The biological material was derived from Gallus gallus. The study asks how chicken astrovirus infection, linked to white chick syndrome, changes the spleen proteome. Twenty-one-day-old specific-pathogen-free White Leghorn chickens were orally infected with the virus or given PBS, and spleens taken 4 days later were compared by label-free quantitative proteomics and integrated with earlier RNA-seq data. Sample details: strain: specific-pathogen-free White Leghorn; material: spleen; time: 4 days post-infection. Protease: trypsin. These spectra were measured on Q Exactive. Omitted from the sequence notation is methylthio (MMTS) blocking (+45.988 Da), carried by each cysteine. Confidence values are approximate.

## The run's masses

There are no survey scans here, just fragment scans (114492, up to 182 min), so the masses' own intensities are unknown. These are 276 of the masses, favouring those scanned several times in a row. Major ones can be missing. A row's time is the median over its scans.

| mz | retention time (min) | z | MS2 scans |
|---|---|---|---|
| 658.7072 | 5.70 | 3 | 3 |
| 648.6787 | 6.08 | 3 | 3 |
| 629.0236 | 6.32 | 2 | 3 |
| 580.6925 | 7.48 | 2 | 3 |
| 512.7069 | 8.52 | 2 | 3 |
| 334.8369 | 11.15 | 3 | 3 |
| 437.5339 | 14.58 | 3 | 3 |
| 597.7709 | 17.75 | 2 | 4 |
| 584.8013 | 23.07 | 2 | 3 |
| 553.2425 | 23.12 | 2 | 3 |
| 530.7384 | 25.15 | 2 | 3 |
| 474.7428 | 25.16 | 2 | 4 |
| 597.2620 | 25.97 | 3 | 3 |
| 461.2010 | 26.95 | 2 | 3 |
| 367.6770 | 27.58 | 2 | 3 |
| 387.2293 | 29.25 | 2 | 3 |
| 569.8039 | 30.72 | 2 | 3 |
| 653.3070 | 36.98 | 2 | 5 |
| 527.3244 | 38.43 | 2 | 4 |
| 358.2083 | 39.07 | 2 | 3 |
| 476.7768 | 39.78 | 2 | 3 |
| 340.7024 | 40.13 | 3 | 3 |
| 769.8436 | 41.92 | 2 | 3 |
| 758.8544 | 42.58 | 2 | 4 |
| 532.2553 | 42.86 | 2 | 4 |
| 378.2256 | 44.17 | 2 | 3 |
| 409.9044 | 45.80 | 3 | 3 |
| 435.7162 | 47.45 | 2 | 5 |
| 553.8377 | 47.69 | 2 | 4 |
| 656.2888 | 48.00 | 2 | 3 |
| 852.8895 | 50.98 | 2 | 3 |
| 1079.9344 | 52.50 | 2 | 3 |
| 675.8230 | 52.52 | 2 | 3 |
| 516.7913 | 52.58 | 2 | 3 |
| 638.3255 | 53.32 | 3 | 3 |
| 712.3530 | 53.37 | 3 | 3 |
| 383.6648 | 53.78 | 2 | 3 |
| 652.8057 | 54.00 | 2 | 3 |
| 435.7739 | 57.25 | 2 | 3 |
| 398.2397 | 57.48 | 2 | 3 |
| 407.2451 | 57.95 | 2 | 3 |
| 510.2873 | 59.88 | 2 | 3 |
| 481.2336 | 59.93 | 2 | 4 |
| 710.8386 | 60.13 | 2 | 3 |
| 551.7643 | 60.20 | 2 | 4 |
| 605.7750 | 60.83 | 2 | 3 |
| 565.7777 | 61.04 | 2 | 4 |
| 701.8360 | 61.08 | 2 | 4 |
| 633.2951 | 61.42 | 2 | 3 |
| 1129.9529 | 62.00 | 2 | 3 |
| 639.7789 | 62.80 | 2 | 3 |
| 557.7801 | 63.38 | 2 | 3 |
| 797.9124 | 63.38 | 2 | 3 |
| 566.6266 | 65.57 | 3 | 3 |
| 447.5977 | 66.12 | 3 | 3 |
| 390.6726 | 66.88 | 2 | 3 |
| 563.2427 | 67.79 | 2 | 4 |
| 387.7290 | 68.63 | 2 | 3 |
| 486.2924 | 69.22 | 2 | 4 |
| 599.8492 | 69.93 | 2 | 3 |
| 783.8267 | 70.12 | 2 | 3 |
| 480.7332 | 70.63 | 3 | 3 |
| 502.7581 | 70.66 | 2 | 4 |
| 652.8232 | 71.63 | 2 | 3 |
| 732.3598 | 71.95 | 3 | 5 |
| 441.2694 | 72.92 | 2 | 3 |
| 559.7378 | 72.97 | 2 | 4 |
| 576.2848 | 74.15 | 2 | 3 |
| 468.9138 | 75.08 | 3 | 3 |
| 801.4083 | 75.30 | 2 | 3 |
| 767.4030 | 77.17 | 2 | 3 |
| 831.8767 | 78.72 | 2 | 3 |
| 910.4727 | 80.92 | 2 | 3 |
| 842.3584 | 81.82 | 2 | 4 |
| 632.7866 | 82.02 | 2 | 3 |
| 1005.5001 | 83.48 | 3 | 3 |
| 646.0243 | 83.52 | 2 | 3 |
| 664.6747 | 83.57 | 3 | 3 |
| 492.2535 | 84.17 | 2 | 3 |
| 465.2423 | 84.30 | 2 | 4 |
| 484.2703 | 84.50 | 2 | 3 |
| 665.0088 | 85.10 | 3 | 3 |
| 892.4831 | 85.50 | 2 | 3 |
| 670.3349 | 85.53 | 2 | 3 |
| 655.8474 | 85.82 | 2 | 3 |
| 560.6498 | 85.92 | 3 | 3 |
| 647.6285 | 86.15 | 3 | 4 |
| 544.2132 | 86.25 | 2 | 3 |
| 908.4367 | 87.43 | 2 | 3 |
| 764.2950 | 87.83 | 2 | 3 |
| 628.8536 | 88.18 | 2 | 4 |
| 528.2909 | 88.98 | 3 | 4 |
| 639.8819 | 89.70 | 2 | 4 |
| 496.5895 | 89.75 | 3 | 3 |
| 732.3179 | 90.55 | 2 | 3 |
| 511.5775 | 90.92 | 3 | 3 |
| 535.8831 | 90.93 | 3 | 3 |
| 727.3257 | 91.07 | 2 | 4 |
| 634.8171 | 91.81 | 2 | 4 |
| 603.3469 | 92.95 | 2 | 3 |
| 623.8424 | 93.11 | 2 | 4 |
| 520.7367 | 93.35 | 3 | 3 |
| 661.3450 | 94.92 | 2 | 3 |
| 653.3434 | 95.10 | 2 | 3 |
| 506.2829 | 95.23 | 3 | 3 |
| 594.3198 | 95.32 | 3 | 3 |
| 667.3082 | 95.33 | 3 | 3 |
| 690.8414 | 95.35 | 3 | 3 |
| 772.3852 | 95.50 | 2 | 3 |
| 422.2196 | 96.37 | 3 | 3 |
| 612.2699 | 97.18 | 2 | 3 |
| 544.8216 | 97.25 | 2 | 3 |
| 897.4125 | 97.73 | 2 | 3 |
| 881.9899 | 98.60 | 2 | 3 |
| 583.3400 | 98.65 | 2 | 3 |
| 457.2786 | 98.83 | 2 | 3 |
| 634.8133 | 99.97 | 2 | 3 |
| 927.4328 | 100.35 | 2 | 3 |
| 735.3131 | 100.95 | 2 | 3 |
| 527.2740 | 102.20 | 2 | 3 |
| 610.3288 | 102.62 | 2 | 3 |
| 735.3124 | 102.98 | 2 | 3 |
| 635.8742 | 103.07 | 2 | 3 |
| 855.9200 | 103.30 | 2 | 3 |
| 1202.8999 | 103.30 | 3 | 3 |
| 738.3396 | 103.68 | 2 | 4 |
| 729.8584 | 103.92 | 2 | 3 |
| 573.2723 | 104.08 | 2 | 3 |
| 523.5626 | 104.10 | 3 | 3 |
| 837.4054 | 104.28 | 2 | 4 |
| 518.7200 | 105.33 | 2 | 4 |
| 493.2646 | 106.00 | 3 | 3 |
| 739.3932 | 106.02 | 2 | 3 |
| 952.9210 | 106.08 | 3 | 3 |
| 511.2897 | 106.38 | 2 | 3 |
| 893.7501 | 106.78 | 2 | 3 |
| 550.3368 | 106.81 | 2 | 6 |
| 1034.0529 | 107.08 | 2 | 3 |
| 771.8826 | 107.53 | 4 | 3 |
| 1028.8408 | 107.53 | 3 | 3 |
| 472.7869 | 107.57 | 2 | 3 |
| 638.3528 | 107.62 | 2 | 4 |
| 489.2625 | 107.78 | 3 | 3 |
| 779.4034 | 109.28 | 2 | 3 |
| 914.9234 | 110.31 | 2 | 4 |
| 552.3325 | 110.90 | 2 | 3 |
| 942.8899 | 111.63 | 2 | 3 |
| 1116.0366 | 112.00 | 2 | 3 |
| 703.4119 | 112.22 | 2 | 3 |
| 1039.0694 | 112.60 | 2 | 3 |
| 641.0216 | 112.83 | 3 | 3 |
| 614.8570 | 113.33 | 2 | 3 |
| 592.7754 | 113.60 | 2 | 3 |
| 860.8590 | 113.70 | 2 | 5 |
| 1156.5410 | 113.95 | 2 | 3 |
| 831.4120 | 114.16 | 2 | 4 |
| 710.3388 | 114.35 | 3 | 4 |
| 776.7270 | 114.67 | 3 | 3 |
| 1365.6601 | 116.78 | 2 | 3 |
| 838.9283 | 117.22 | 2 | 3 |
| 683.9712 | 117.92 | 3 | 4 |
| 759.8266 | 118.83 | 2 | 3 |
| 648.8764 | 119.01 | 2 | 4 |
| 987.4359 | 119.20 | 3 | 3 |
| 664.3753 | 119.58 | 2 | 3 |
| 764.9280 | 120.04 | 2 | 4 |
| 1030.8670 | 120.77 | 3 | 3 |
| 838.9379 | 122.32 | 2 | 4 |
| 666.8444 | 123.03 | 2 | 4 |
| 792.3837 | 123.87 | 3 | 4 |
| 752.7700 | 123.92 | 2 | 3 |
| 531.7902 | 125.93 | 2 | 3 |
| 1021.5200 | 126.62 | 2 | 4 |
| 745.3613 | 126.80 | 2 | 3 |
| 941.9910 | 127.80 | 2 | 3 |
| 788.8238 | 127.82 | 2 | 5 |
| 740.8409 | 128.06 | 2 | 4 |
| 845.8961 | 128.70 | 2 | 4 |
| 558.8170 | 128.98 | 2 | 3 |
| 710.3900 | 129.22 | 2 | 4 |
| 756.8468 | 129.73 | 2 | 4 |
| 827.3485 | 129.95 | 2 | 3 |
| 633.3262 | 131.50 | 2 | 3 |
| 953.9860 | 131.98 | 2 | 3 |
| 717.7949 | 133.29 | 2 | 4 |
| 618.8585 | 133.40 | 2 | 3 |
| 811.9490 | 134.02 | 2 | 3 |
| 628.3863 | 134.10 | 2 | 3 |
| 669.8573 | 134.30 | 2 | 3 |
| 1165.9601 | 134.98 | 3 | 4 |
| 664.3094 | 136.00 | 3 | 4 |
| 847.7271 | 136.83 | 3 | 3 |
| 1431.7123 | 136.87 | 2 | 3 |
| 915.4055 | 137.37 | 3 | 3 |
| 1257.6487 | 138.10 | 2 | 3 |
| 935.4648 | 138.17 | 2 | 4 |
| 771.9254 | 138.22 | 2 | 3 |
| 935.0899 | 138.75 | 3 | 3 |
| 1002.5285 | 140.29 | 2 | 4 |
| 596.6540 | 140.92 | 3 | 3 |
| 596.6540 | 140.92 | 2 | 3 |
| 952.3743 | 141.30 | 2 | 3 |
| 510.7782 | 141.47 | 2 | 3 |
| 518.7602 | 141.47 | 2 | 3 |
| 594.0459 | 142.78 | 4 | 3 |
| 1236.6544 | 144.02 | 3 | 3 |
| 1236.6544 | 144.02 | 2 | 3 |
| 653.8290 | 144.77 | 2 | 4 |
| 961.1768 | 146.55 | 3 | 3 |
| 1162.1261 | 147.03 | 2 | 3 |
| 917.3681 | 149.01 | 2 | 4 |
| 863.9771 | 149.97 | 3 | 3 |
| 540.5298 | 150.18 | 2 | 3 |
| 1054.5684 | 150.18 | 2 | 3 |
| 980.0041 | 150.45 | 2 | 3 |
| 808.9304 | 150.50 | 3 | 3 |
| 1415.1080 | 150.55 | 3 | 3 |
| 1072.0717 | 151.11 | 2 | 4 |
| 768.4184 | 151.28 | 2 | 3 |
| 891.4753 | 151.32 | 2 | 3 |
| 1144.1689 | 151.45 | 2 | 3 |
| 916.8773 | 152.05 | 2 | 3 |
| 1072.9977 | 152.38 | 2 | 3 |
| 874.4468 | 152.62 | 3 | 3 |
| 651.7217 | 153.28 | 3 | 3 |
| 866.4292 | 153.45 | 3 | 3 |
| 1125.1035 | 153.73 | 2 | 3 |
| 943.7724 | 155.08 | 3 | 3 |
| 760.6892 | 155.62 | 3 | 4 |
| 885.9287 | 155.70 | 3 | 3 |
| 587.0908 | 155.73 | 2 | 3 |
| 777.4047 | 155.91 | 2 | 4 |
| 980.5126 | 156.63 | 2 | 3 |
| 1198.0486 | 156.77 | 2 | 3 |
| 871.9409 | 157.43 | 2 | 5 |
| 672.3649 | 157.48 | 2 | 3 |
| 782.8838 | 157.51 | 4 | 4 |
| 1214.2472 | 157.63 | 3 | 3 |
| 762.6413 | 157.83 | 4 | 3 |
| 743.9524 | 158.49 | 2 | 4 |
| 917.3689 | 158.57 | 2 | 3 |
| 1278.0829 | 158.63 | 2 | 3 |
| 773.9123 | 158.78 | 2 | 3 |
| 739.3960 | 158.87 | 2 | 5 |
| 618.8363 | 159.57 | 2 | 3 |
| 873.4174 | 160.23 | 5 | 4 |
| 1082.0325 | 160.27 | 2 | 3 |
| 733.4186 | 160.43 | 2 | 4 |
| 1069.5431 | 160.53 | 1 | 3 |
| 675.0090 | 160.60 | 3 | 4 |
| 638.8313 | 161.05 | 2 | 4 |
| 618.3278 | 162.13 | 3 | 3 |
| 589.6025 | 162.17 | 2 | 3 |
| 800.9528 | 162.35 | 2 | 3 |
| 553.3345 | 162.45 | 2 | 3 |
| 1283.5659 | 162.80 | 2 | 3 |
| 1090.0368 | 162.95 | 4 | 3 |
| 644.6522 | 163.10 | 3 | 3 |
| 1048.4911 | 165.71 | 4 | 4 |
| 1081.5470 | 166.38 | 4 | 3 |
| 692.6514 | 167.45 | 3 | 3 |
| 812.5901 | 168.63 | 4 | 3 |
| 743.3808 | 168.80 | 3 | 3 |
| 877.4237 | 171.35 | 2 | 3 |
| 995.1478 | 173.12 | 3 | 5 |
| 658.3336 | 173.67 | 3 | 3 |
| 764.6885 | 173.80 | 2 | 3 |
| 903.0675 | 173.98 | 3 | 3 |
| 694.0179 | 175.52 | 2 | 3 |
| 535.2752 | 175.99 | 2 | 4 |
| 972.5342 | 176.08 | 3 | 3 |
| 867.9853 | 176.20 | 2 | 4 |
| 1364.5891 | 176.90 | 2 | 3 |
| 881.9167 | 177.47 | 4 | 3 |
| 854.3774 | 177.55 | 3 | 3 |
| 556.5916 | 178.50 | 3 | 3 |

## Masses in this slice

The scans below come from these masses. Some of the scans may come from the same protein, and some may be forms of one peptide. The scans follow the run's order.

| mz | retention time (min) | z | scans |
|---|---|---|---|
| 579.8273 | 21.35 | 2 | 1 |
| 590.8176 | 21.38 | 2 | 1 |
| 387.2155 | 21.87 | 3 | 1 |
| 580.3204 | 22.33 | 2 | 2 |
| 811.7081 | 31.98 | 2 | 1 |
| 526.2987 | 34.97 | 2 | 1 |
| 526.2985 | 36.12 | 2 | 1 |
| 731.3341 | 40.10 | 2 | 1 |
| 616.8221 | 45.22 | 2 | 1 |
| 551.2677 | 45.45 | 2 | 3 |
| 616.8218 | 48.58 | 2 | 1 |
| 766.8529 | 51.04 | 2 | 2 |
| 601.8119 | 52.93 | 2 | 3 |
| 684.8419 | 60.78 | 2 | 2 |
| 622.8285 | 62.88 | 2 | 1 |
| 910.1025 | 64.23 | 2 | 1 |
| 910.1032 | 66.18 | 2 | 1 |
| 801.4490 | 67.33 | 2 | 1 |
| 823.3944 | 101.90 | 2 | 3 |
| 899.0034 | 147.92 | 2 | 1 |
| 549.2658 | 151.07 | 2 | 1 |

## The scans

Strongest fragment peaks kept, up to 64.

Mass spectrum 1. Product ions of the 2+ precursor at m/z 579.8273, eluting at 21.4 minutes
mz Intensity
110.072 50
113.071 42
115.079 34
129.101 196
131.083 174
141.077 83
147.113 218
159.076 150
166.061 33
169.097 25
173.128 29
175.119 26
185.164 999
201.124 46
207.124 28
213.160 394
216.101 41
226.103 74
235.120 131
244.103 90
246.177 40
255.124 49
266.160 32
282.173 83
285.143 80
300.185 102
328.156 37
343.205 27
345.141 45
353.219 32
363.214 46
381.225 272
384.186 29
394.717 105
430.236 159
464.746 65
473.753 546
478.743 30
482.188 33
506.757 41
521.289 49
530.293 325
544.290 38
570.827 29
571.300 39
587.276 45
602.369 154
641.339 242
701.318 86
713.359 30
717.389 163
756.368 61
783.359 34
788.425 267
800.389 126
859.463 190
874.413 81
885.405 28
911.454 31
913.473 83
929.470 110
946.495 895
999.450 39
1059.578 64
Labelled peaks:
147.113  y1
717.389  y6
788.425  y7
394.717  y7(2+)
859.463  y8
430.236  y8(2+)
946.495  y9
473.753  y9(2+)
1059.578  y10
530.293  y10(2+)
213.160  b2
913.473  b9
129.101  y1-H2O
929.470  y9-NH3
464.746  y9-H2O(2+)
521.289  y10-H2O(2+)
353.219  b4-H2O
185.164  a2
570.827  prec-H2O(2+)
173.128  int LS-CO
201.124  int LS
345.141  int SAAD
Suggested sequence: VLSAADKNNVK [confident]
Source protein: Hemoglobin subunit alpha-A (HBAA, P01994) (or a close relative)
Further peaks fit a co-eluting peptide: GTNEDPYPHK, charge 2, m/z 579.26; its peaks: b2 159.076, y3 381.225, y4 544.290, y5 641.339, y6 756.368, y7 885.405, y8 999.450

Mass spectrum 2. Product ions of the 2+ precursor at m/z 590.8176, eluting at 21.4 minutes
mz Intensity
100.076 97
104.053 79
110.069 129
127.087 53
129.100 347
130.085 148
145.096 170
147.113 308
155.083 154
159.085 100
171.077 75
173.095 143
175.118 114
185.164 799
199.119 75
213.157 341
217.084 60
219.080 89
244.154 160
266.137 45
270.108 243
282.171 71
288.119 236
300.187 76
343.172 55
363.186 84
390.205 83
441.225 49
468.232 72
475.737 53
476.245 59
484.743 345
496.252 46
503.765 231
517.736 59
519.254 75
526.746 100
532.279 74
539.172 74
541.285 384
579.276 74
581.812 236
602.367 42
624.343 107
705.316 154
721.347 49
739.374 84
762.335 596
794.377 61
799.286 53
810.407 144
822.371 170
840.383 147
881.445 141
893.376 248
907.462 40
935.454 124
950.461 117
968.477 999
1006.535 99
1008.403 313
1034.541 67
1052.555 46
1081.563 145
Against scan 1, the neutral mass is about 21.98 Da heavier. Recurring here: that scan's b2 and y1. Moved by the same mass, divided by the ion's charge: that scan's b9 to 935.454, y6 to 739.374, y7 to 810.407, y8 to 881.445, y8(2+) to 441.225.
Labelled peaks:
147.113  y1
602.367  y5
739.374  y6
810.407  y7
881.445  y8
441.225  y8(2+)
968.477  y9
484.743  y9(2+)
1081.563  y10
541.285  y10(2+)
213.157  b2
579.276  b6
935.454  b9
468.232  b9(2+)
130.085  y1-NH3
950.461  y9-H2O
475.737  y9-H2O(2+)
532.279  y10-H2O(2+)
185.164  a2
907.462  a9
581.812  prec-H2O(2+)
Suggested sequence: VLSAADKNNVK with a sodium ion in place of a proton (+21.982 Da) (unlocalised) [fairly confident]
Source protein: Hemoglobin subunit alpha-A (HBAA, P01994) (or a close relative)

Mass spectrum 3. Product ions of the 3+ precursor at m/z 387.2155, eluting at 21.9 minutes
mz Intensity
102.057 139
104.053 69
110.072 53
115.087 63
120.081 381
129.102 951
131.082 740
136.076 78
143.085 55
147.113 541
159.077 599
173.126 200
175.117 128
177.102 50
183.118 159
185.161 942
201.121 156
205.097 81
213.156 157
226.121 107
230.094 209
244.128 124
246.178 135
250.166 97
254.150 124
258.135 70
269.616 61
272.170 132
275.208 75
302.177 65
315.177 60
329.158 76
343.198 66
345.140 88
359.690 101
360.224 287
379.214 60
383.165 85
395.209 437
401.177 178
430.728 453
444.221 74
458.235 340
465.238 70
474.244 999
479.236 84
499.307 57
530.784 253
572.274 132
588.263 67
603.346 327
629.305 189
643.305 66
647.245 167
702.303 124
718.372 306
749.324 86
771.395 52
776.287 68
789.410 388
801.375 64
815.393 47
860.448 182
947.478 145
Relative to scan 1, the neutral mass is about 0.98 Da heavier. Recurring here: scan 1's y1. Shifted by that mass, divided by the ion's charge: that scan's y6 to 718.372, y7 to 789.410, y7(2+) to 395.209, y8 to 860.448, y8(2+) to 430.728.
Labelled peaks:
147.113  y1
360.224  y3
603.346  y5
302.177  y5(2+)
718.372  y6
359.690  y6(2+)
789.410  y7
395.209  y7(2+)
860.448  y8
430.728  y8(2+)
947.478  y9
474.244  y9(2+)
530.784  y10(2+)
343.198  b7(2+)
129.102  y1-H2O
771.395  y7-H2O
465.238  y9-H2O(2+)
345.140  int SAAD
Suggested sequence: VLSAADKN(deam)NVK [fairly confident]; VLSAADKNN(deam)VK [doubtful]
Source protein: Hemoglobin subunit alpha-A (HBAA, P01994) (or a close relative)

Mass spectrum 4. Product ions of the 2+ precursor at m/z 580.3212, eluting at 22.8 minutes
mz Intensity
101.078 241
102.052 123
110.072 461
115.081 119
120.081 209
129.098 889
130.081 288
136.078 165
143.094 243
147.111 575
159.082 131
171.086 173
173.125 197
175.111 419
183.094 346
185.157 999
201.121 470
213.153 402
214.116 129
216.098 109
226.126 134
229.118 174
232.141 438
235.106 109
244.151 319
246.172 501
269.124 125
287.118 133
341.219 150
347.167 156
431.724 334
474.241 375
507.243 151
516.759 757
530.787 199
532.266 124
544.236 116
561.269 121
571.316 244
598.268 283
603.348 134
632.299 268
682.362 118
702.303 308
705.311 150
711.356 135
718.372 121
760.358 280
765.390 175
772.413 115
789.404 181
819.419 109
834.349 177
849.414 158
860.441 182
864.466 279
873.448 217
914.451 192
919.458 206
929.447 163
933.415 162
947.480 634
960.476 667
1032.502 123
Same neutral mass as scan 3, at another charge. Shared peaks include that scan's y1, y5, y6, y7, y8, y9, y9(2+) and y10(2+).
Labelled peaks:
147.111  y1
603.348  y5
718.372  y6
789.404  y7
860.441  y8
947.480  y9
474.241  y9(2+)
530.787  y10(2+)
914.451  b9
929.447  y9-H2O
571.316  prec-H2O(2+)
Suggested sequence: VLSAADKN(deam)NVK [leaning]; VLSAADKNN(deam)VK [doubtful]
Source protein: Hemoglobin subunit alpha-A (HBAA, P01994) (or a close relative)

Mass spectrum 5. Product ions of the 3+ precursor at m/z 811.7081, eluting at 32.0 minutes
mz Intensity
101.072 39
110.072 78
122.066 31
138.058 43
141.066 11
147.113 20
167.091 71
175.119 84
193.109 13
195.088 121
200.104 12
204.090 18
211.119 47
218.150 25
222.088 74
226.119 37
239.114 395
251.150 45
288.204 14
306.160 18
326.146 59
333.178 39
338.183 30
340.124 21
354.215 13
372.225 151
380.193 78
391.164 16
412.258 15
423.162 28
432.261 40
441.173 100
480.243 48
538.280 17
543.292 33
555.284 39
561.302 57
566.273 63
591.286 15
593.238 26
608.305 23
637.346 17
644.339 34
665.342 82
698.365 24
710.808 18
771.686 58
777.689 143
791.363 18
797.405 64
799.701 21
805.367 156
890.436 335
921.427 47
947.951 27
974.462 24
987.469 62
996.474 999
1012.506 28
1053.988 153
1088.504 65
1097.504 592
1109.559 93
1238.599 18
Labelled peaks:
175.119  y1
543.292  y5
644.339  y6
1012.506  y10
1109.559  y11
555.284  y11(2+)
1238.599  y12
797.405  y15(2+)
890.436  y17(2+)
947.951  y18(2+)
996.474  y19(2+)
1053.988  y20(2+)
1097.504  y21(2+)
777.689  y22(3+)
239.114  b2
326.146  b3
441.173  b4
710.808  b13(2+)
987.469  y19-H2O(2+)
1088.504  y21-H2O(2+)
423.162  b4-H2O
211.119  a2
805.367  prec-H2O(3+)
200.104  int AQ
340.124  int HSD
101.072  imm Q
110.072  imm H
Suggested sequence: THSDPDGEAQREPPAAETPAAER isolated at M+1 [confident]
Source protein: Na(+)/H(+) exchange regulatory cofactor NHE-RF1 (NHERF1, Q5ZM14)

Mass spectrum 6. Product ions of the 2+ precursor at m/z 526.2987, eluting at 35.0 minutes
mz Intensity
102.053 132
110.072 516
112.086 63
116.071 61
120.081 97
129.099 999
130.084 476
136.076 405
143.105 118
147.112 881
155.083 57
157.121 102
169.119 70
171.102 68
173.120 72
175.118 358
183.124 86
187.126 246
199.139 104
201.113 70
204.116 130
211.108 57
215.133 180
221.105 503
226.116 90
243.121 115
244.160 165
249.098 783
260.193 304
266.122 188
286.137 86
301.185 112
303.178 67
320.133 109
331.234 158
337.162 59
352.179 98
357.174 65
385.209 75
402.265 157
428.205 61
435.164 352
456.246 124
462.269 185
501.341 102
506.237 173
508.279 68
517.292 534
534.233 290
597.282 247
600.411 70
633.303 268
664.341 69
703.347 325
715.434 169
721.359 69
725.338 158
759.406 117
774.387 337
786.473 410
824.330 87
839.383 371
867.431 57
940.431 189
Labelled peaks:
147.112  y1
260.193  y2
331.234  y3
402.265  y4
501.341  y5
600.411  y6
715.434  y7
786.473  y8
462.269  y9(2+)
266.122  b2
337.162  b3
721.359  b7
130.084  y1-NH3
249.098  b2-NH3
320.133  b3-NH3
435.164  b4-NH3
534.233  b5-NH3
633.303  b6-NH3
703.347  b7-H2O
352.179  b7-H2O(2+)
774.387  b8-H2O
517.292  prec-H2O(2+)
385.209  int ADVV
110.072  imm H
Suggested sequence: QHADVVAAIK [confident]
Source protein: Na(+)/H(+) exchange regulatory cofactor NHE-RF1 (NHERF1, Q5ZM14)

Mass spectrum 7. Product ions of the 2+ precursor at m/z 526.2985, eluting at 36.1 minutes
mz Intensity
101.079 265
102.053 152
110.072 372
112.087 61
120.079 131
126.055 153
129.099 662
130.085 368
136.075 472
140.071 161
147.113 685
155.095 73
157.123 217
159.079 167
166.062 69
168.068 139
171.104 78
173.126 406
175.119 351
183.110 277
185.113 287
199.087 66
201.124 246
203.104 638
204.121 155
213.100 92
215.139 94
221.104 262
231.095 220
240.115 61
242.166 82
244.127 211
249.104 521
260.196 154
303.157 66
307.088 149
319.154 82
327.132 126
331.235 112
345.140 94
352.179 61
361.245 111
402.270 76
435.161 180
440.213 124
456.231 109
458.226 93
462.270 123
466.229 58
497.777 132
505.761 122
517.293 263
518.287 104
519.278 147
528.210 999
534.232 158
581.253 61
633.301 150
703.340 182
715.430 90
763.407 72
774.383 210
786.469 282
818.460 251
The same precursor as scan 6. The peaks in common include that scan's y1, y2, y3, y4, y7, y8 and y9(2+).
Labelled peaks:
147.113  y1
260.196  y2
331.235  y3
402.270  y4
715.430  y7
786.469  y8
462.270  y9(2+)
130.085  y1-NH3
319.154  b3-H2O
435.161  b4-NH3
534.232  b5-NH3
633.301  b6-NH3
703.340  b7-H2O
352.179  b7-H2O(2+)
774.383  b8-H2O
517.293  prec-H2O(2+)
110.072  imm H
Suggested sequence: QHADVVAAIK [confident]
Source protein: Na(+)/H(+) exchange regulatory cofactor NHE-RF1 (NHERF1, Q5ZM14)

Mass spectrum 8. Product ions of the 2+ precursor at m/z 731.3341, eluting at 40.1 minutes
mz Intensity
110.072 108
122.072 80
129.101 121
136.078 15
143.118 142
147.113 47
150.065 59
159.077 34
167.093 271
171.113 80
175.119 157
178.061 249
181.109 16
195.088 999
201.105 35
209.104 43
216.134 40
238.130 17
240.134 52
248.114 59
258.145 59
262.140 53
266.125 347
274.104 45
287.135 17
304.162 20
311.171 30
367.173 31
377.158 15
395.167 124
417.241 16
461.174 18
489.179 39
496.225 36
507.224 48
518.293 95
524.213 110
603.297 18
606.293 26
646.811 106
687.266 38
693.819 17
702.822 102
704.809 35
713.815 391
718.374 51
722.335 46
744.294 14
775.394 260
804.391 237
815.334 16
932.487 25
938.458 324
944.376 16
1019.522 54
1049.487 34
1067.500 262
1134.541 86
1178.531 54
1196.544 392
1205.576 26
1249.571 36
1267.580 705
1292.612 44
Labelled peaks:
175.119  y1
304.162  y2
417.241  y3
518.293  y4
718.374  y6
775.394  y7
938.458  y8
1067.500  y9
1196.544  y10
1267.580  y11
702.822  y12(2+)
195.088  b2
266.125  b3
395.167  b4
524.213  b5
744.294  b7
815.334  b8
944.376  b9
287.135  y2-NH3
1049.487  y9-H2O
1178.531  y10-H2O
1249.571  y11-H2O
693.819  y12-H2O(2+)
248.114  b3-H2O
377.158  b4-H2O
167.093  a2
238.130  a3
367.173  a4
722.335  prec-H2O(2+)
181.109  int HA-CO
209.104  int HA
110.072  imm H
Suggested sequence: GHAEEYGAETLER [confident]
Source protein: Hemoglobin subunit alpha-A (HBAA, P01994) (or a close relative)

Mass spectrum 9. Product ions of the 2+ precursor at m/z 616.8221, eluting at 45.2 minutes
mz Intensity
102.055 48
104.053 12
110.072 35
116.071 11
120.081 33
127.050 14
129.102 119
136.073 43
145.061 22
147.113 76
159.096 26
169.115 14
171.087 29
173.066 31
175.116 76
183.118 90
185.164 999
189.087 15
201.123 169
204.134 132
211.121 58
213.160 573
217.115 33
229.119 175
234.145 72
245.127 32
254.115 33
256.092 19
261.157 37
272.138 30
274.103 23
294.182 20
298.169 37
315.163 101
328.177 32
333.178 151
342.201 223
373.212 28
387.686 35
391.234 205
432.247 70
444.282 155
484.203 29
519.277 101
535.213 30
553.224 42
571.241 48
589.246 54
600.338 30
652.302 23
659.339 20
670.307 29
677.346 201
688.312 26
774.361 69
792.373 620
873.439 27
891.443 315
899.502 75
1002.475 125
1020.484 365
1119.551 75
Labelled peaks:
147.113  y1
204.134  y2
333.178  y3
432.247  y4
519.277  y5
677.346  y7
792.373  y8
891.443  y9
1020.484  y10
1119.551  y11
213.160  b2
342.201  b3
129.102  y1-H2O
315.163  y3-H2O
659.339  y7-H2O
774.361  y8-H2O
387.686  y8-H2O(2+)
873.439  y9-H2O
1002.475  y10-H2O
185.164  a2
189.087  int TS
201.123  int VE-CO
229.119  int VE
256.092  int N(deam)GT-H2O
274.103  int N(deam)GT
102.055  imm E
Suggested sequence: IVEVN(deam)GTSVEGK [confident]
Source protein: Na(+)/H(+) exchange regulatory cofactor NHE-RF1 (NHERF1, Q5ZM14)

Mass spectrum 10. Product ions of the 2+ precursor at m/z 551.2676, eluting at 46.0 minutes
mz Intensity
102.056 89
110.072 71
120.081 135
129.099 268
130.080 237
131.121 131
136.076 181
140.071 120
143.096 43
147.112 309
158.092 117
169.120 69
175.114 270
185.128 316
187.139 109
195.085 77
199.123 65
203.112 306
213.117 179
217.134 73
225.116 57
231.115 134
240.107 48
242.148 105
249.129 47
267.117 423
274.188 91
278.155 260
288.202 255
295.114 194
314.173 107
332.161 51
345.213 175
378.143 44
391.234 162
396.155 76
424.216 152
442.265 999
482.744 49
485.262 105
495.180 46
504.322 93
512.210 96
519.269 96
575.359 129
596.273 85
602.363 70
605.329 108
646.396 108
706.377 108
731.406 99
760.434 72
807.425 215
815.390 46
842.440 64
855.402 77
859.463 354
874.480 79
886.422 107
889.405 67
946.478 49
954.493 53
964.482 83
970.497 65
Labelled peaks:
147.112  y1
345.213  y3
442.265  y4
605.329  y5
706.377  y6
807.425  y7
954.493  y8
295.114  b2
396.155  b3
231.115  b2-CH4SO
332.161  b3-CH4SO
596.273  b5-CH4SO
267.117  a2
519.269  prec-CH4SO(2+)
120.081  imm F
136.076  imm Y
Suggested sequence: M(ox)FTTYPPTK [confident]
Source protein: Hemoglobin subunit alpha-A (HBAA, P01994) (or a close relative)

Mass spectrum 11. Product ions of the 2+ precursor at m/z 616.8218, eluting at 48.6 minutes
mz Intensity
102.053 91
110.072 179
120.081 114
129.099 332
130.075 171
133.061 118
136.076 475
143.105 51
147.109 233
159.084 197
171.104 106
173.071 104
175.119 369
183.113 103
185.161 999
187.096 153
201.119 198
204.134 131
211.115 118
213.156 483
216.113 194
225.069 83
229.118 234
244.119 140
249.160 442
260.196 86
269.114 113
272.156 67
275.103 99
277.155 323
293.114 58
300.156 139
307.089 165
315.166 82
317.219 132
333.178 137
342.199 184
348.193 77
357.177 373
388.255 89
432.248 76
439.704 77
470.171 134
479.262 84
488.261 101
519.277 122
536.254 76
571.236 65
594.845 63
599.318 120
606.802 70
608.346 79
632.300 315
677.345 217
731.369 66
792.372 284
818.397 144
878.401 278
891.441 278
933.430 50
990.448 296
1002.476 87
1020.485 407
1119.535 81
Same precursor as scan 9, but 3 min later. The peaks in common include that scan's y2, y3, y4, y5, y7, y8, y9 and y10.
Labelled peaks:
204.134  y2
333.178  y3
432.248  y4
519.277  y5
677.345  y7
792.372  y8
891.441  y9
1020.485  y10
213.156  b2
342.199  b3
315.166  y3-H2O
1002.476  y10-H2O
185.161  a2
Suggested sequence: IVEVN(deam)GTSVEGK [confident]
Source protein: Na(+)/H(+) exchange regulatory cofactor NHE-RF1 (NHERF1, Q5ZM14)

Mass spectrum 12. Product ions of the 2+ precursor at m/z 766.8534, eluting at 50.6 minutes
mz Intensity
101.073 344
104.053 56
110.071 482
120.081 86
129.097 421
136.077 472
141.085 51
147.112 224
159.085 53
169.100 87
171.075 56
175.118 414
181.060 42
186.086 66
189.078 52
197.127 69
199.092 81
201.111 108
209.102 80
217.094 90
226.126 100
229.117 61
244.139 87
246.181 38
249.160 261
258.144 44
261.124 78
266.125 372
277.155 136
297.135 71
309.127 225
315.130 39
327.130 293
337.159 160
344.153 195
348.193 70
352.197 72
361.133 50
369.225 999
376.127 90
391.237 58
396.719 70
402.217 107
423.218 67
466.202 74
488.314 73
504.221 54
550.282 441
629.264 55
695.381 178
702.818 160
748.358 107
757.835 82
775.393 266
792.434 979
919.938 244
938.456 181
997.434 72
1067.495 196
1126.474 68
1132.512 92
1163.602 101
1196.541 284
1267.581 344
Against scan 8, the neutral mass is about 71.04 Da heavier. The peaks in common include that scan's y1, y7, y8, y9, y10, y11 and y12(2+). Shifted by that mass: scan 8's b2 to 266.125 (b3 here), b3 to 337.159 (b4 here), b4 to 466.202 (b5 here).
Labelled peaks:
175.118  y1
775.393  y7
938.456  y8
1067.495  y9
1196.541  y10
1267.581  y11
702.818  y12(2+)
266.125  b3
337.159  b4
466.202  b5
101.073  a2
757.835  prec-H2O(2+)
110.071  imm H
136.077  imm Y
Suggested sequence: AGHAEEYGAETLER [confident]
Source protein: Hemoglobin subunit alpha-A (HBAA, P01994) (or a close relative)

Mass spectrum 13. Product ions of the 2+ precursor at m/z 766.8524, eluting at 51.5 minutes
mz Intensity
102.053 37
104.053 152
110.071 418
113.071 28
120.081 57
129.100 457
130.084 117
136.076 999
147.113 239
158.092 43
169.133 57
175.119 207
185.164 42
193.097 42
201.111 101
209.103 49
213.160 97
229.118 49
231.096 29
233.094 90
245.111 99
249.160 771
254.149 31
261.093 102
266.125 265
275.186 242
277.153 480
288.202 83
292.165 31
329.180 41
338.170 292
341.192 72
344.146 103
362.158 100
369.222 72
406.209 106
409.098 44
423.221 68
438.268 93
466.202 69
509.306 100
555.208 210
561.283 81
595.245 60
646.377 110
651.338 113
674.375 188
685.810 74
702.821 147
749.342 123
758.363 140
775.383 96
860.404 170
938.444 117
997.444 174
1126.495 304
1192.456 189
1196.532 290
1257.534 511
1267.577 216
Same precursor as scan 12. The peaks in common include scan 12's b3, b5, y1, y7, y8, y10, y11 and y12(2+).
Labelled peaks:
175.119  y1
775.383  y7
938.444  y8
1196.532  y10
1267.577  y11
702.821  y12(2+)
266.125  b3
466.202  b5
595.245  b6
158.092  y1-NH3
758.363  y7-NH3
102.053  imm E
110.071  imm H
136.076  imm Y
Suggested sequence: AGHAEEYGAETLER [confident]
Source protein: Hemoglobin subunit alpha-A (HBAA, P01994) (or a close relative)

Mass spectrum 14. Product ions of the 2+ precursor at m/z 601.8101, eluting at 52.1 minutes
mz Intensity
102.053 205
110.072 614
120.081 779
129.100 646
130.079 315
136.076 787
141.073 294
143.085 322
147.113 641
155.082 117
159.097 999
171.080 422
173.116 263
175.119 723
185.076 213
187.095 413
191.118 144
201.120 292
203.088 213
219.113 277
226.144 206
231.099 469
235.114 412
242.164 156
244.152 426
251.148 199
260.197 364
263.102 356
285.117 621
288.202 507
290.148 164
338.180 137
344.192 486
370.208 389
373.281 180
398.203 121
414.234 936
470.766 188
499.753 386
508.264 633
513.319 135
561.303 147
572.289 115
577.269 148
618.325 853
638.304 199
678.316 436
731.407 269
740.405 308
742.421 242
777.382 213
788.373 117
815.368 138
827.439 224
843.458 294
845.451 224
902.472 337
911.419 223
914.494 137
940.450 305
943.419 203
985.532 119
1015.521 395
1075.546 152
Labelled peaks:
147.113  y1
260.197  y2
740.405  y7
827.439  y8
470.766  y9(2+)
263.102  b2
815.368  b8
943.419  b9
110.072  imm H
120.081  imm F
Suggested sequence: FDLSHGSAQIK [fairly confident]
Source protein: Hemoglobin subunit alpha-A (HBAA, P01994) (or a close relative)

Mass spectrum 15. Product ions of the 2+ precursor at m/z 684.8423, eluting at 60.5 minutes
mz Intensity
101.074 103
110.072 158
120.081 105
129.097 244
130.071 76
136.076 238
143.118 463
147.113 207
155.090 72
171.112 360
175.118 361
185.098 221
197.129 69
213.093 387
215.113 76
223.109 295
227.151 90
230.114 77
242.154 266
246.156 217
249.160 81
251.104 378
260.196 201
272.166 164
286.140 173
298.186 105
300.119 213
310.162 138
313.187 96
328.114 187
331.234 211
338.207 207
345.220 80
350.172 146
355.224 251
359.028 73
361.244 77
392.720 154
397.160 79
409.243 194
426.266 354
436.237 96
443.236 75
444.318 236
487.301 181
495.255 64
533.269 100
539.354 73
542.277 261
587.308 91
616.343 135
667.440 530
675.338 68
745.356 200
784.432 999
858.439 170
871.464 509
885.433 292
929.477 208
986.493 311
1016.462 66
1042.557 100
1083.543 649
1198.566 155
Labelled peaks:
175.118  y1
345.220  y3
487.301  y5
616.343  y6
784.432  y8
392.720  y8(2+)
871.464  y9
436.237  y9(2+)
986.493  y10
1083.543  y11
542.277  y11(2+)
1198.566  y12
171.112  b2
286.140  b3
533.269  y11-H2O(2+)
143.118  a2
300.119  int PDS
313.187  int AAGL
328.114  int DPD
Suggested sequence: AVDPDSPAEAAGLR [confident]
Source protein: Na(+)/H(+) exchange regulatory cofactor NHE-RF1 (NHERF1, Q5ZM14)

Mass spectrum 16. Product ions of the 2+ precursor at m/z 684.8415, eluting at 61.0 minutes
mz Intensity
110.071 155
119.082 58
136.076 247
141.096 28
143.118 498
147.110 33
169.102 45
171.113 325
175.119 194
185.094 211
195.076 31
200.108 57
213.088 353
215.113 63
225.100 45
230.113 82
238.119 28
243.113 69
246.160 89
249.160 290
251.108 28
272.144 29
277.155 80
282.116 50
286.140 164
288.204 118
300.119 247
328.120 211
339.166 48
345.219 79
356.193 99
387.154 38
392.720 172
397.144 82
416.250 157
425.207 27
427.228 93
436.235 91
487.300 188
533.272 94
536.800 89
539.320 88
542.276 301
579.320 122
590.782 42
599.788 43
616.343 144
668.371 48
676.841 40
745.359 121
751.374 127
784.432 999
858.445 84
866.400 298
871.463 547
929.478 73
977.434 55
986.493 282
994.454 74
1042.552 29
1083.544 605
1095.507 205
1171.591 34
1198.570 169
The same precursor as scan 15. Shared peaks include that scan's y8, y8(2+), y9, y9(2+), y10, y11, y11(2+) and y12.
Labelled peaks:
175.119  y1
288.204  y2
487.300  y5
616.343  y6
784.432  y8
392.720  y8(2+)
871.463  y9
436.235  y9(2+)
986.493  y10
1083.544  y11
542.276  y11(2+)
1198.570  y12
599.788  y12(2+)
171.113  b2
286.140  b3
427.228  y9-H2O(2+)
533.272  y11-H2O(2+)
590.782  y12-H2O(2+)
143.118  a2
185.094  int SP
213.088  int DP
300.119  int PDS
Suggested sequence: AVDPDSPAEAAGLR [confident]
Source protein: Na(+)/H(+) exchange regulatory cofactor NHE-RF1 (NHERF1, Q5ZM14)

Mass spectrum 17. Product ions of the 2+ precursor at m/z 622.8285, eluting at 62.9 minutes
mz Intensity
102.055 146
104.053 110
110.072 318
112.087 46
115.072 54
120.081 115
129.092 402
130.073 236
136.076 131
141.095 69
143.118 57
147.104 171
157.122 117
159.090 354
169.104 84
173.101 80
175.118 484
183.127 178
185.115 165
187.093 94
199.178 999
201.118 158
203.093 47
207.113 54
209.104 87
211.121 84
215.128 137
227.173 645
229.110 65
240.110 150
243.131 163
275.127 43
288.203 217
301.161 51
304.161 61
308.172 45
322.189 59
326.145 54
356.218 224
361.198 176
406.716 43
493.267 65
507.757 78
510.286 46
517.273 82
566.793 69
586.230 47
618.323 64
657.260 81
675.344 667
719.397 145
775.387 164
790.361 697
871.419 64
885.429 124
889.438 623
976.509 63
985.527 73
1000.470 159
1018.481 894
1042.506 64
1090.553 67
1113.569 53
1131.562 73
Labelled peaks:
175.118  y1
304.161  y2
517.273  y4
618.323  y5
675.344  y6
790.361  y7
889.438  y8
1018.481  y9
1131.562  y10
227.173  b2
356.218  b3
871.419  y8-H2O
1000.470  y9-H2O
1113.569  y10-H2O
199.178  a2
102.055  imm E
112.087  imm R-NH3
Suggested sequence: LLEVDGTNVER [confident]
Source protein: Na(+)/H(+) exchange regulatory cofactor NHE-RF1 (NHERF1, Q5ZM14)

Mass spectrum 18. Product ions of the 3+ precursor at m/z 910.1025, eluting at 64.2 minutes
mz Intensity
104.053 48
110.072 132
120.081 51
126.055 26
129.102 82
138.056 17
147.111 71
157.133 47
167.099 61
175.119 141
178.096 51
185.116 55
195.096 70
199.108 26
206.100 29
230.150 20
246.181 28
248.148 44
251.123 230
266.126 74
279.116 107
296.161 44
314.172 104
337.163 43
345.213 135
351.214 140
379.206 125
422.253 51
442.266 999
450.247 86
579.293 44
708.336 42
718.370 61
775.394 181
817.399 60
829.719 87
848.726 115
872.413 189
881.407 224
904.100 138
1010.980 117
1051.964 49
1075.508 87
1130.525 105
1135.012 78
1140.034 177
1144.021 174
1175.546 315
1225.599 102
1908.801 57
Against scan 10, this peptide measures about 1626.77 Da heavier. Shared peaks include scan 10's y1, y3 and y4.
Labelled peaks:
147.111  y1
345.213  y3
442.266  y4
1010.980  y17(2+)
1075.508  y18(2+)
1140.034  y19(2+)
1175.546  y20(2+)
829.719  y21(3+)
848.726  y22(3+)
872.413  y23(3+)
379.206  b4
450.247  b5
579.293  b6
708.336  b7
1144.021  b20(2+)
129.102  y1-H2O
230.150  y2-H2O
1135.012  b20-H2O(2+)
157.133  a2
351.214  a4
422.253  a5
904.100  prec-H2O(3+)
199.108  int PT
266.126  int AGH
296.161  int PPT
337.163  int AGHA
104.053  imm M
110.072  imm H
120.081  imm F
Suggested sequence: IAGHAEEYGAETLERM(ox)FTTYPPTK [fairly confident]
Source protein: Hemoglobin subunit alpha-A (HBAA, P01994) (or a close relative)

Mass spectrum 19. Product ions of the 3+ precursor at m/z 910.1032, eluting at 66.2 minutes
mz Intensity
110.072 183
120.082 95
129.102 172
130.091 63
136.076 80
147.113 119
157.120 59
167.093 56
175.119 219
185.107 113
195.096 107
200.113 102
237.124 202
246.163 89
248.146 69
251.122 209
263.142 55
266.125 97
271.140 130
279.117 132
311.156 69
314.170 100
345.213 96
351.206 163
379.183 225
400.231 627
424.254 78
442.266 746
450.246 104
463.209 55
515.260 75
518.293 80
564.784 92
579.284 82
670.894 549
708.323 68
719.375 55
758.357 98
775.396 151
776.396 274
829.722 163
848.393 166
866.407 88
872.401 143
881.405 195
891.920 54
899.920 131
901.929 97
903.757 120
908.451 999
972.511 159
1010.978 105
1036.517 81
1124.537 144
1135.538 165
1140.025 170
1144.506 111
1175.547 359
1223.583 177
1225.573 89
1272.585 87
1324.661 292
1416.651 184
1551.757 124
Same precursor as scan 18, but 2 min later. Recurring here: that scan's y1, y3, y4, y17(2+), y19(2+), y20(2+), y21(3+) and y23(3+).
Labelled peaks:
147.113  y1
345.213  y3
442.266  y4
1010.978  y17(2+)
1140.025  y19(2+)
1175.547  y20(2+)
829.722  y21(3+)
1272.585  y22(2+)
872.401  y23(3+)
450.246  b5
579.284  b6
708.323  b7
129.102  y1-H2O
424.254  y4-H2O
266.125  int AGH
110.072  imm H
120.082  imm F
136.076  imm Y
Suggested sequence: IAGHAEEYGAETLERM(ox)FTTYPPTK [fairly confident]
Source protein: Hemoglobin subunit alpha-A (HBAA, P01994) (or a close relative)

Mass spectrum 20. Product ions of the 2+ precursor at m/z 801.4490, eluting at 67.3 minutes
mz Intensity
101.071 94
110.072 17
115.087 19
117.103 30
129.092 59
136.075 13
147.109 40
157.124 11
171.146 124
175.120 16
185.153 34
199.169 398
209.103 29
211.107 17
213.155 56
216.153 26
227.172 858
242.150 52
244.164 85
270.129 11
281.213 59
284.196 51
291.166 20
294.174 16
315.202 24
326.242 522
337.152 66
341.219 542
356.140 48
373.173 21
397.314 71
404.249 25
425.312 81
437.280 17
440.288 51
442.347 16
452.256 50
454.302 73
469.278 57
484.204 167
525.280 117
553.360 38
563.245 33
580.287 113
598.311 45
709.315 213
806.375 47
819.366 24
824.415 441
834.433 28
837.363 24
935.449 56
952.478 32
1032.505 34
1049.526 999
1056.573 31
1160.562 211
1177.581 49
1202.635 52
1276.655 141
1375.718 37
Labelled peaks:
244.164  y2
341.219  y3
469.278  y4
598.311  y5
824.415  y7
952.478  y8
1049.526  y9
1177.581  y10
1276.655  y11
1375.718  y12
227.172  b2
326.242  b3
425.312  b4
553.360  b5
452.256  y4-NH3
935.449  y8-NH3
1032.505  y9-NH3
1160.562  y10-NH3
580.287  y10-H2O(2+)
397.314  a4
440.288  int LVVQ
484.204  int QPEE
709.315  int PQPEEQ
101.071  imm Q
Suggested sequence: LLVVQPQPEEQPPK [confident]
Source protein: Na(+)/H(+) exchange regulatory cofactor NHE-RF1 (NHERF1, Q5ZM14)

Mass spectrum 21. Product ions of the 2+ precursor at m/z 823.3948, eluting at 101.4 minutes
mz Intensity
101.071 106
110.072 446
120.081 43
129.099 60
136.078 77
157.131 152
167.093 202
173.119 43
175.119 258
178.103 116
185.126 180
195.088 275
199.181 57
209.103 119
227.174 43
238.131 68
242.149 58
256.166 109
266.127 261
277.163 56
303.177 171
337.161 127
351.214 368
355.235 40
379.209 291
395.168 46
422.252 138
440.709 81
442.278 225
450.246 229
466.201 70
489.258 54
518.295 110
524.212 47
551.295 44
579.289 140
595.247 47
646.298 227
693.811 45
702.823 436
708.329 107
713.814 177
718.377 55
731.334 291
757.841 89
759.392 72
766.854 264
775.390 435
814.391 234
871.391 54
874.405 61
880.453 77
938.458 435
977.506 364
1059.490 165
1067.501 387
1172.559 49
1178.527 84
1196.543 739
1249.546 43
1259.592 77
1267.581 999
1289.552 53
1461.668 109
Relative to scan 12, this peptide measures about 113.08 Da heavier. Recurring here: that scan's y1, y7, y8, y9, y10, y11 and y12(2+). Shifted by that mass: scan 12's b3 to 379.209 (b4 here), b4 to 450.246 (b5 here), b5 to 579.289 (b6 here).
Labelled peaks:
175.119  y1
518.295  y4
718.377  y6
775.390  y7
938.458  y8
1067.501  y9
1196.543  y10
1267.581  y11
702.823  y12(2+)
1461.668  y13
731.334  y13(2+)
766.854  y14(2+)
185.126  b2
242.149  b3
379.209  b4
450.246  b5
579.289  b6
708.329  b7
871.391  b8
1178.527  y10-H2O
757.841  y14-H2O(2+)
157.131  a2
351.214  a4
422.252  a5
551.295  a6
814.391  prec-H2O(2+)
167.093  int GH-CO
195.088  int GH
209.103  int HA
266.127  int AGH
337.161  int AGHA
395.168  int GHAE
110.072  imm H
136.078  imm Y
Suggested sequence: IAGHAEEYGAETLER [confident]
Source protein: Hemoglobin subunit alpha-A (HBAA, P01994) (or a close relative)

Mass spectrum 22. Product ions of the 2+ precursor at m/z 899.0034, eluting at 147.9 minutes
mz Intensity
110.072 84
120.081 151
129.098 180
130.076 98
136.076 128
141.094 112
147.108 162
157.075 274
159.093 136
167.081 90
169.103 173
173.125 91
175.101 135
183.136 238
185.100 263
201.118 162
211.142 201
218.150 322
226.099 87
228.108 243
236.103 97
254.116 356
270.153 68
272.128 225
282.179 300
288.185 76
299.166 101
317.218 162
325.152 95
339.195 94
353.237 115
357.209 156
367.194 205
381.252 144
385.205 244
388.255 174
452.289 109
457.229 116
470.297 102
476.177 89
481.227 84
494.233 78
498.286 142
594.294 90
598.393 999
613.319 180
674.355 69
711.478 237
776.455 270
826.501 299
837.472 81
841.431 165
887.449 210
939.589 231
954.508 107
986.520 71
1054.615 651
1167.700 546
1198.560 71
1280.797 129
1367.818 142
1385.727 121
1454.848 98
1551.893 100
Labelled peaks:
218.150  y2
317.218  y3
388.255  y4
598.393  y6
711.478  y7
826.501  y8
939.589  y9
470.297  y9(2+)
1054.615  y10
1167.700  y11
1367.818  y13
1454.848  y14
1551.893  y15
776.455  y15(2+)
325.152  b4-H2O
282.179  int PLA
381.252  int PLAV
452.289  int PLAVA
457.229  int LDLD
613.319  int PSSLLD
Suggested sequence: SSAPSSLLDLDIPLAVAK [confident]
Source protein: Na(+)/H(+) exchange regulatory cofactor NHE-RF1 (NHERF1, Q5ZM14)

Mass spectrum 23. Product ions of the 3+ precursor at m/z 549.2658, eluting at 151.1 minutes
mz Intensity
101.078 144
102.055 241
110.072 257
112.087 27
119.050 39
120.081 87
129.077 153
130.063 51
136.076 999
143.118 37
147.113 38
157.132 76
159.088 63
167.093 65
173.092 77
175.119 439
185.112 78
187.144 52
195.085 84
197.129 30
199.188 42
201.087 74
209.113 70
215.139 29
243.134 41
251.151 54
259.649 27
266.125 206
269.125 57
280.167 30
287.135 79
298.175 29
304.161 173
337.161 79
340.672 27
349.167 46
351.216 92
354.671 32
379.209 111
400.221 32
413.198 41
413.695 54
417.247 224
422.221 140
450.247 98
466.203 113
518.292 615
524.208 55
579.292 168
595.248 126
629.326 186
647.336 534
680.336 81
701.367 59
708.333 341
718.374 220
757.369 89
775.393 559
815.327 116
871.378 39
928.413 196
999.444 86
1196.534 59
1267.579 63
Same neutral mass as scan 21, at another charge, but 50 min later. Recurring here: that scan's b6, b7, y1, y4, y6, y7, y10 and y11.
Labelled peaks:
175.119  y1
304.161  y2
417.247  y3
518.292  y4
259.649  y4(2+)
647.336  y5
718.374  y6
775.393  y7
1196.534  y10
1267.579  y11
379.209  b4
450.247  b5
579.292  b6
708.333  b7
354.671  b7(2+)
928.413  b9
999.444  b10
287.135  y2-NH3
400.221  y3-NH3
629.326  y5-H2O
157.132  a2
351.216  a4
680.336  a7
173.092  int AE-CO
187.144  int TL-CO
197.129  int TL-H2O
201.087  int AE
215.139  int TL
243.134  int LE
266.125  int AGH
337.161  int AGHA
102.055  imm E
110.072  imm H
112.087  imm R-NH3
136.076  imm Y
Suggested sequence: IAGHAEEYGAETLER [confident]
Source protein: Hemoglobin subunit alpha-A (HBAA, P01994) (or a close relative)

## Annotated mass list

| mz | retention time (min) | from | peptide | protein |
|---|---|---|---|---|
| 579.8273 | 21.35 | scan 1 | VLSAADKNNVK | HBAA (or a close relative) |
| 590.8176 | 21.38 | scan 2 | VLSAADKNNVK with a sodium ion in place of a proton (+21.982 Da); the site is not settled | HBAA (or a close relative) |
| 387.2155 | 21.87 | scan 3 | VLSAADKN(deam)NVK (site uncertain) | HBAA (or a close relative) |
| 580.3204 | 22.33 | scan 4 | VLSAADKN(deam)NVK (site uncertain) | HBAA (or a close relative) |
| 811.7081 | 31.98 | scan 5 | THSDPDGEAQREPPAAETPAAER isolated at M+1 | NHERF1 |
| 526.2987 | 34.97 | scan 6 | QHADVVAAIK | NHERF1 |
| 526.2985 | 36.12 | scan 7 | QHADVVAAIK | NHERF1 |
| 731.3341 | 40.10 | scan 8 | GHAEEYGAETLER | HBAA (or a close relative) |
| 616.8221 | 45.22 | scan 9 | IVEVN(deam)GTSVEGK | NHERF1 |
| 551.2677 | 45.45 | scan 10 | M(ox)FTTYPPTK | HBAA (or a close relative) |
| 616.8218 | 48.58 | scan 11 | IVEVN(deam)GTSVEGK | NHERF1 |
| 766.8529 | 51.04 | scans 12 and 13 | AGHAEEYGAETLER | HBAA (or a close relative) |
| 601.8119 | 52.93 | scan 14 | FDLSHGSAQIK | HBAA (or a close relative) |
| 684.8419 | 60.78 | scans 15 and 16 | AVDPDSPAEAAGLR | NHERF1 |
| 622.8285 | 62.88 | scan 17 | LLEVDGTNVER | NHERF1 |
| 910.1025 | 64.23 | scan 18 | IAGHAEEYGAETLERM(ox)FTTYPPTK | HBAA (or a close relative) |
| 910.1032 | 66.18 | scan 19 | IAGHAEEYGAETLERM(ox)FTTYPPTK | HBAA (or a close relative) |
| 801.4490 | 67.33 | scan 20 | LLVVQPQPEEQPPK | NHERF1 |
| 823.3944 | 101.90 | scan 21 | IAGHAEEYGAETLER | HBAA (or a close relative) |
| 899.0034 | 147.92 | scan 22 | SSAPSSLLDLDIPLAVAK | NHERF1 |
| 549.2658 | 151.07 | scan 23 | IAGHAEEYGAETLER | HBAA (or a close relative) |

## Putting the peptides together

- Scans 1, 2, 3, 4, 8, 10, 12, 13, 14, 18, 19, 21 and 23: 7 peptides of Hemoglobin subunit alpha-A (HBAA, P01994). These scans cover residues 2-12, 18-41 and 47-57 of its 142 residues.
- Scans 5, 6, 7, 9, 11, 15, 16, 17, 20 and 22: 7 peptides of Na(+)/H(+) exchange regulatory cofactor NHE-RF1 (NHERF1, Q5ZM14). These scans cover residues 58-68, 87-123, 162-175, 180-201 and 289-306 of its 333 residues.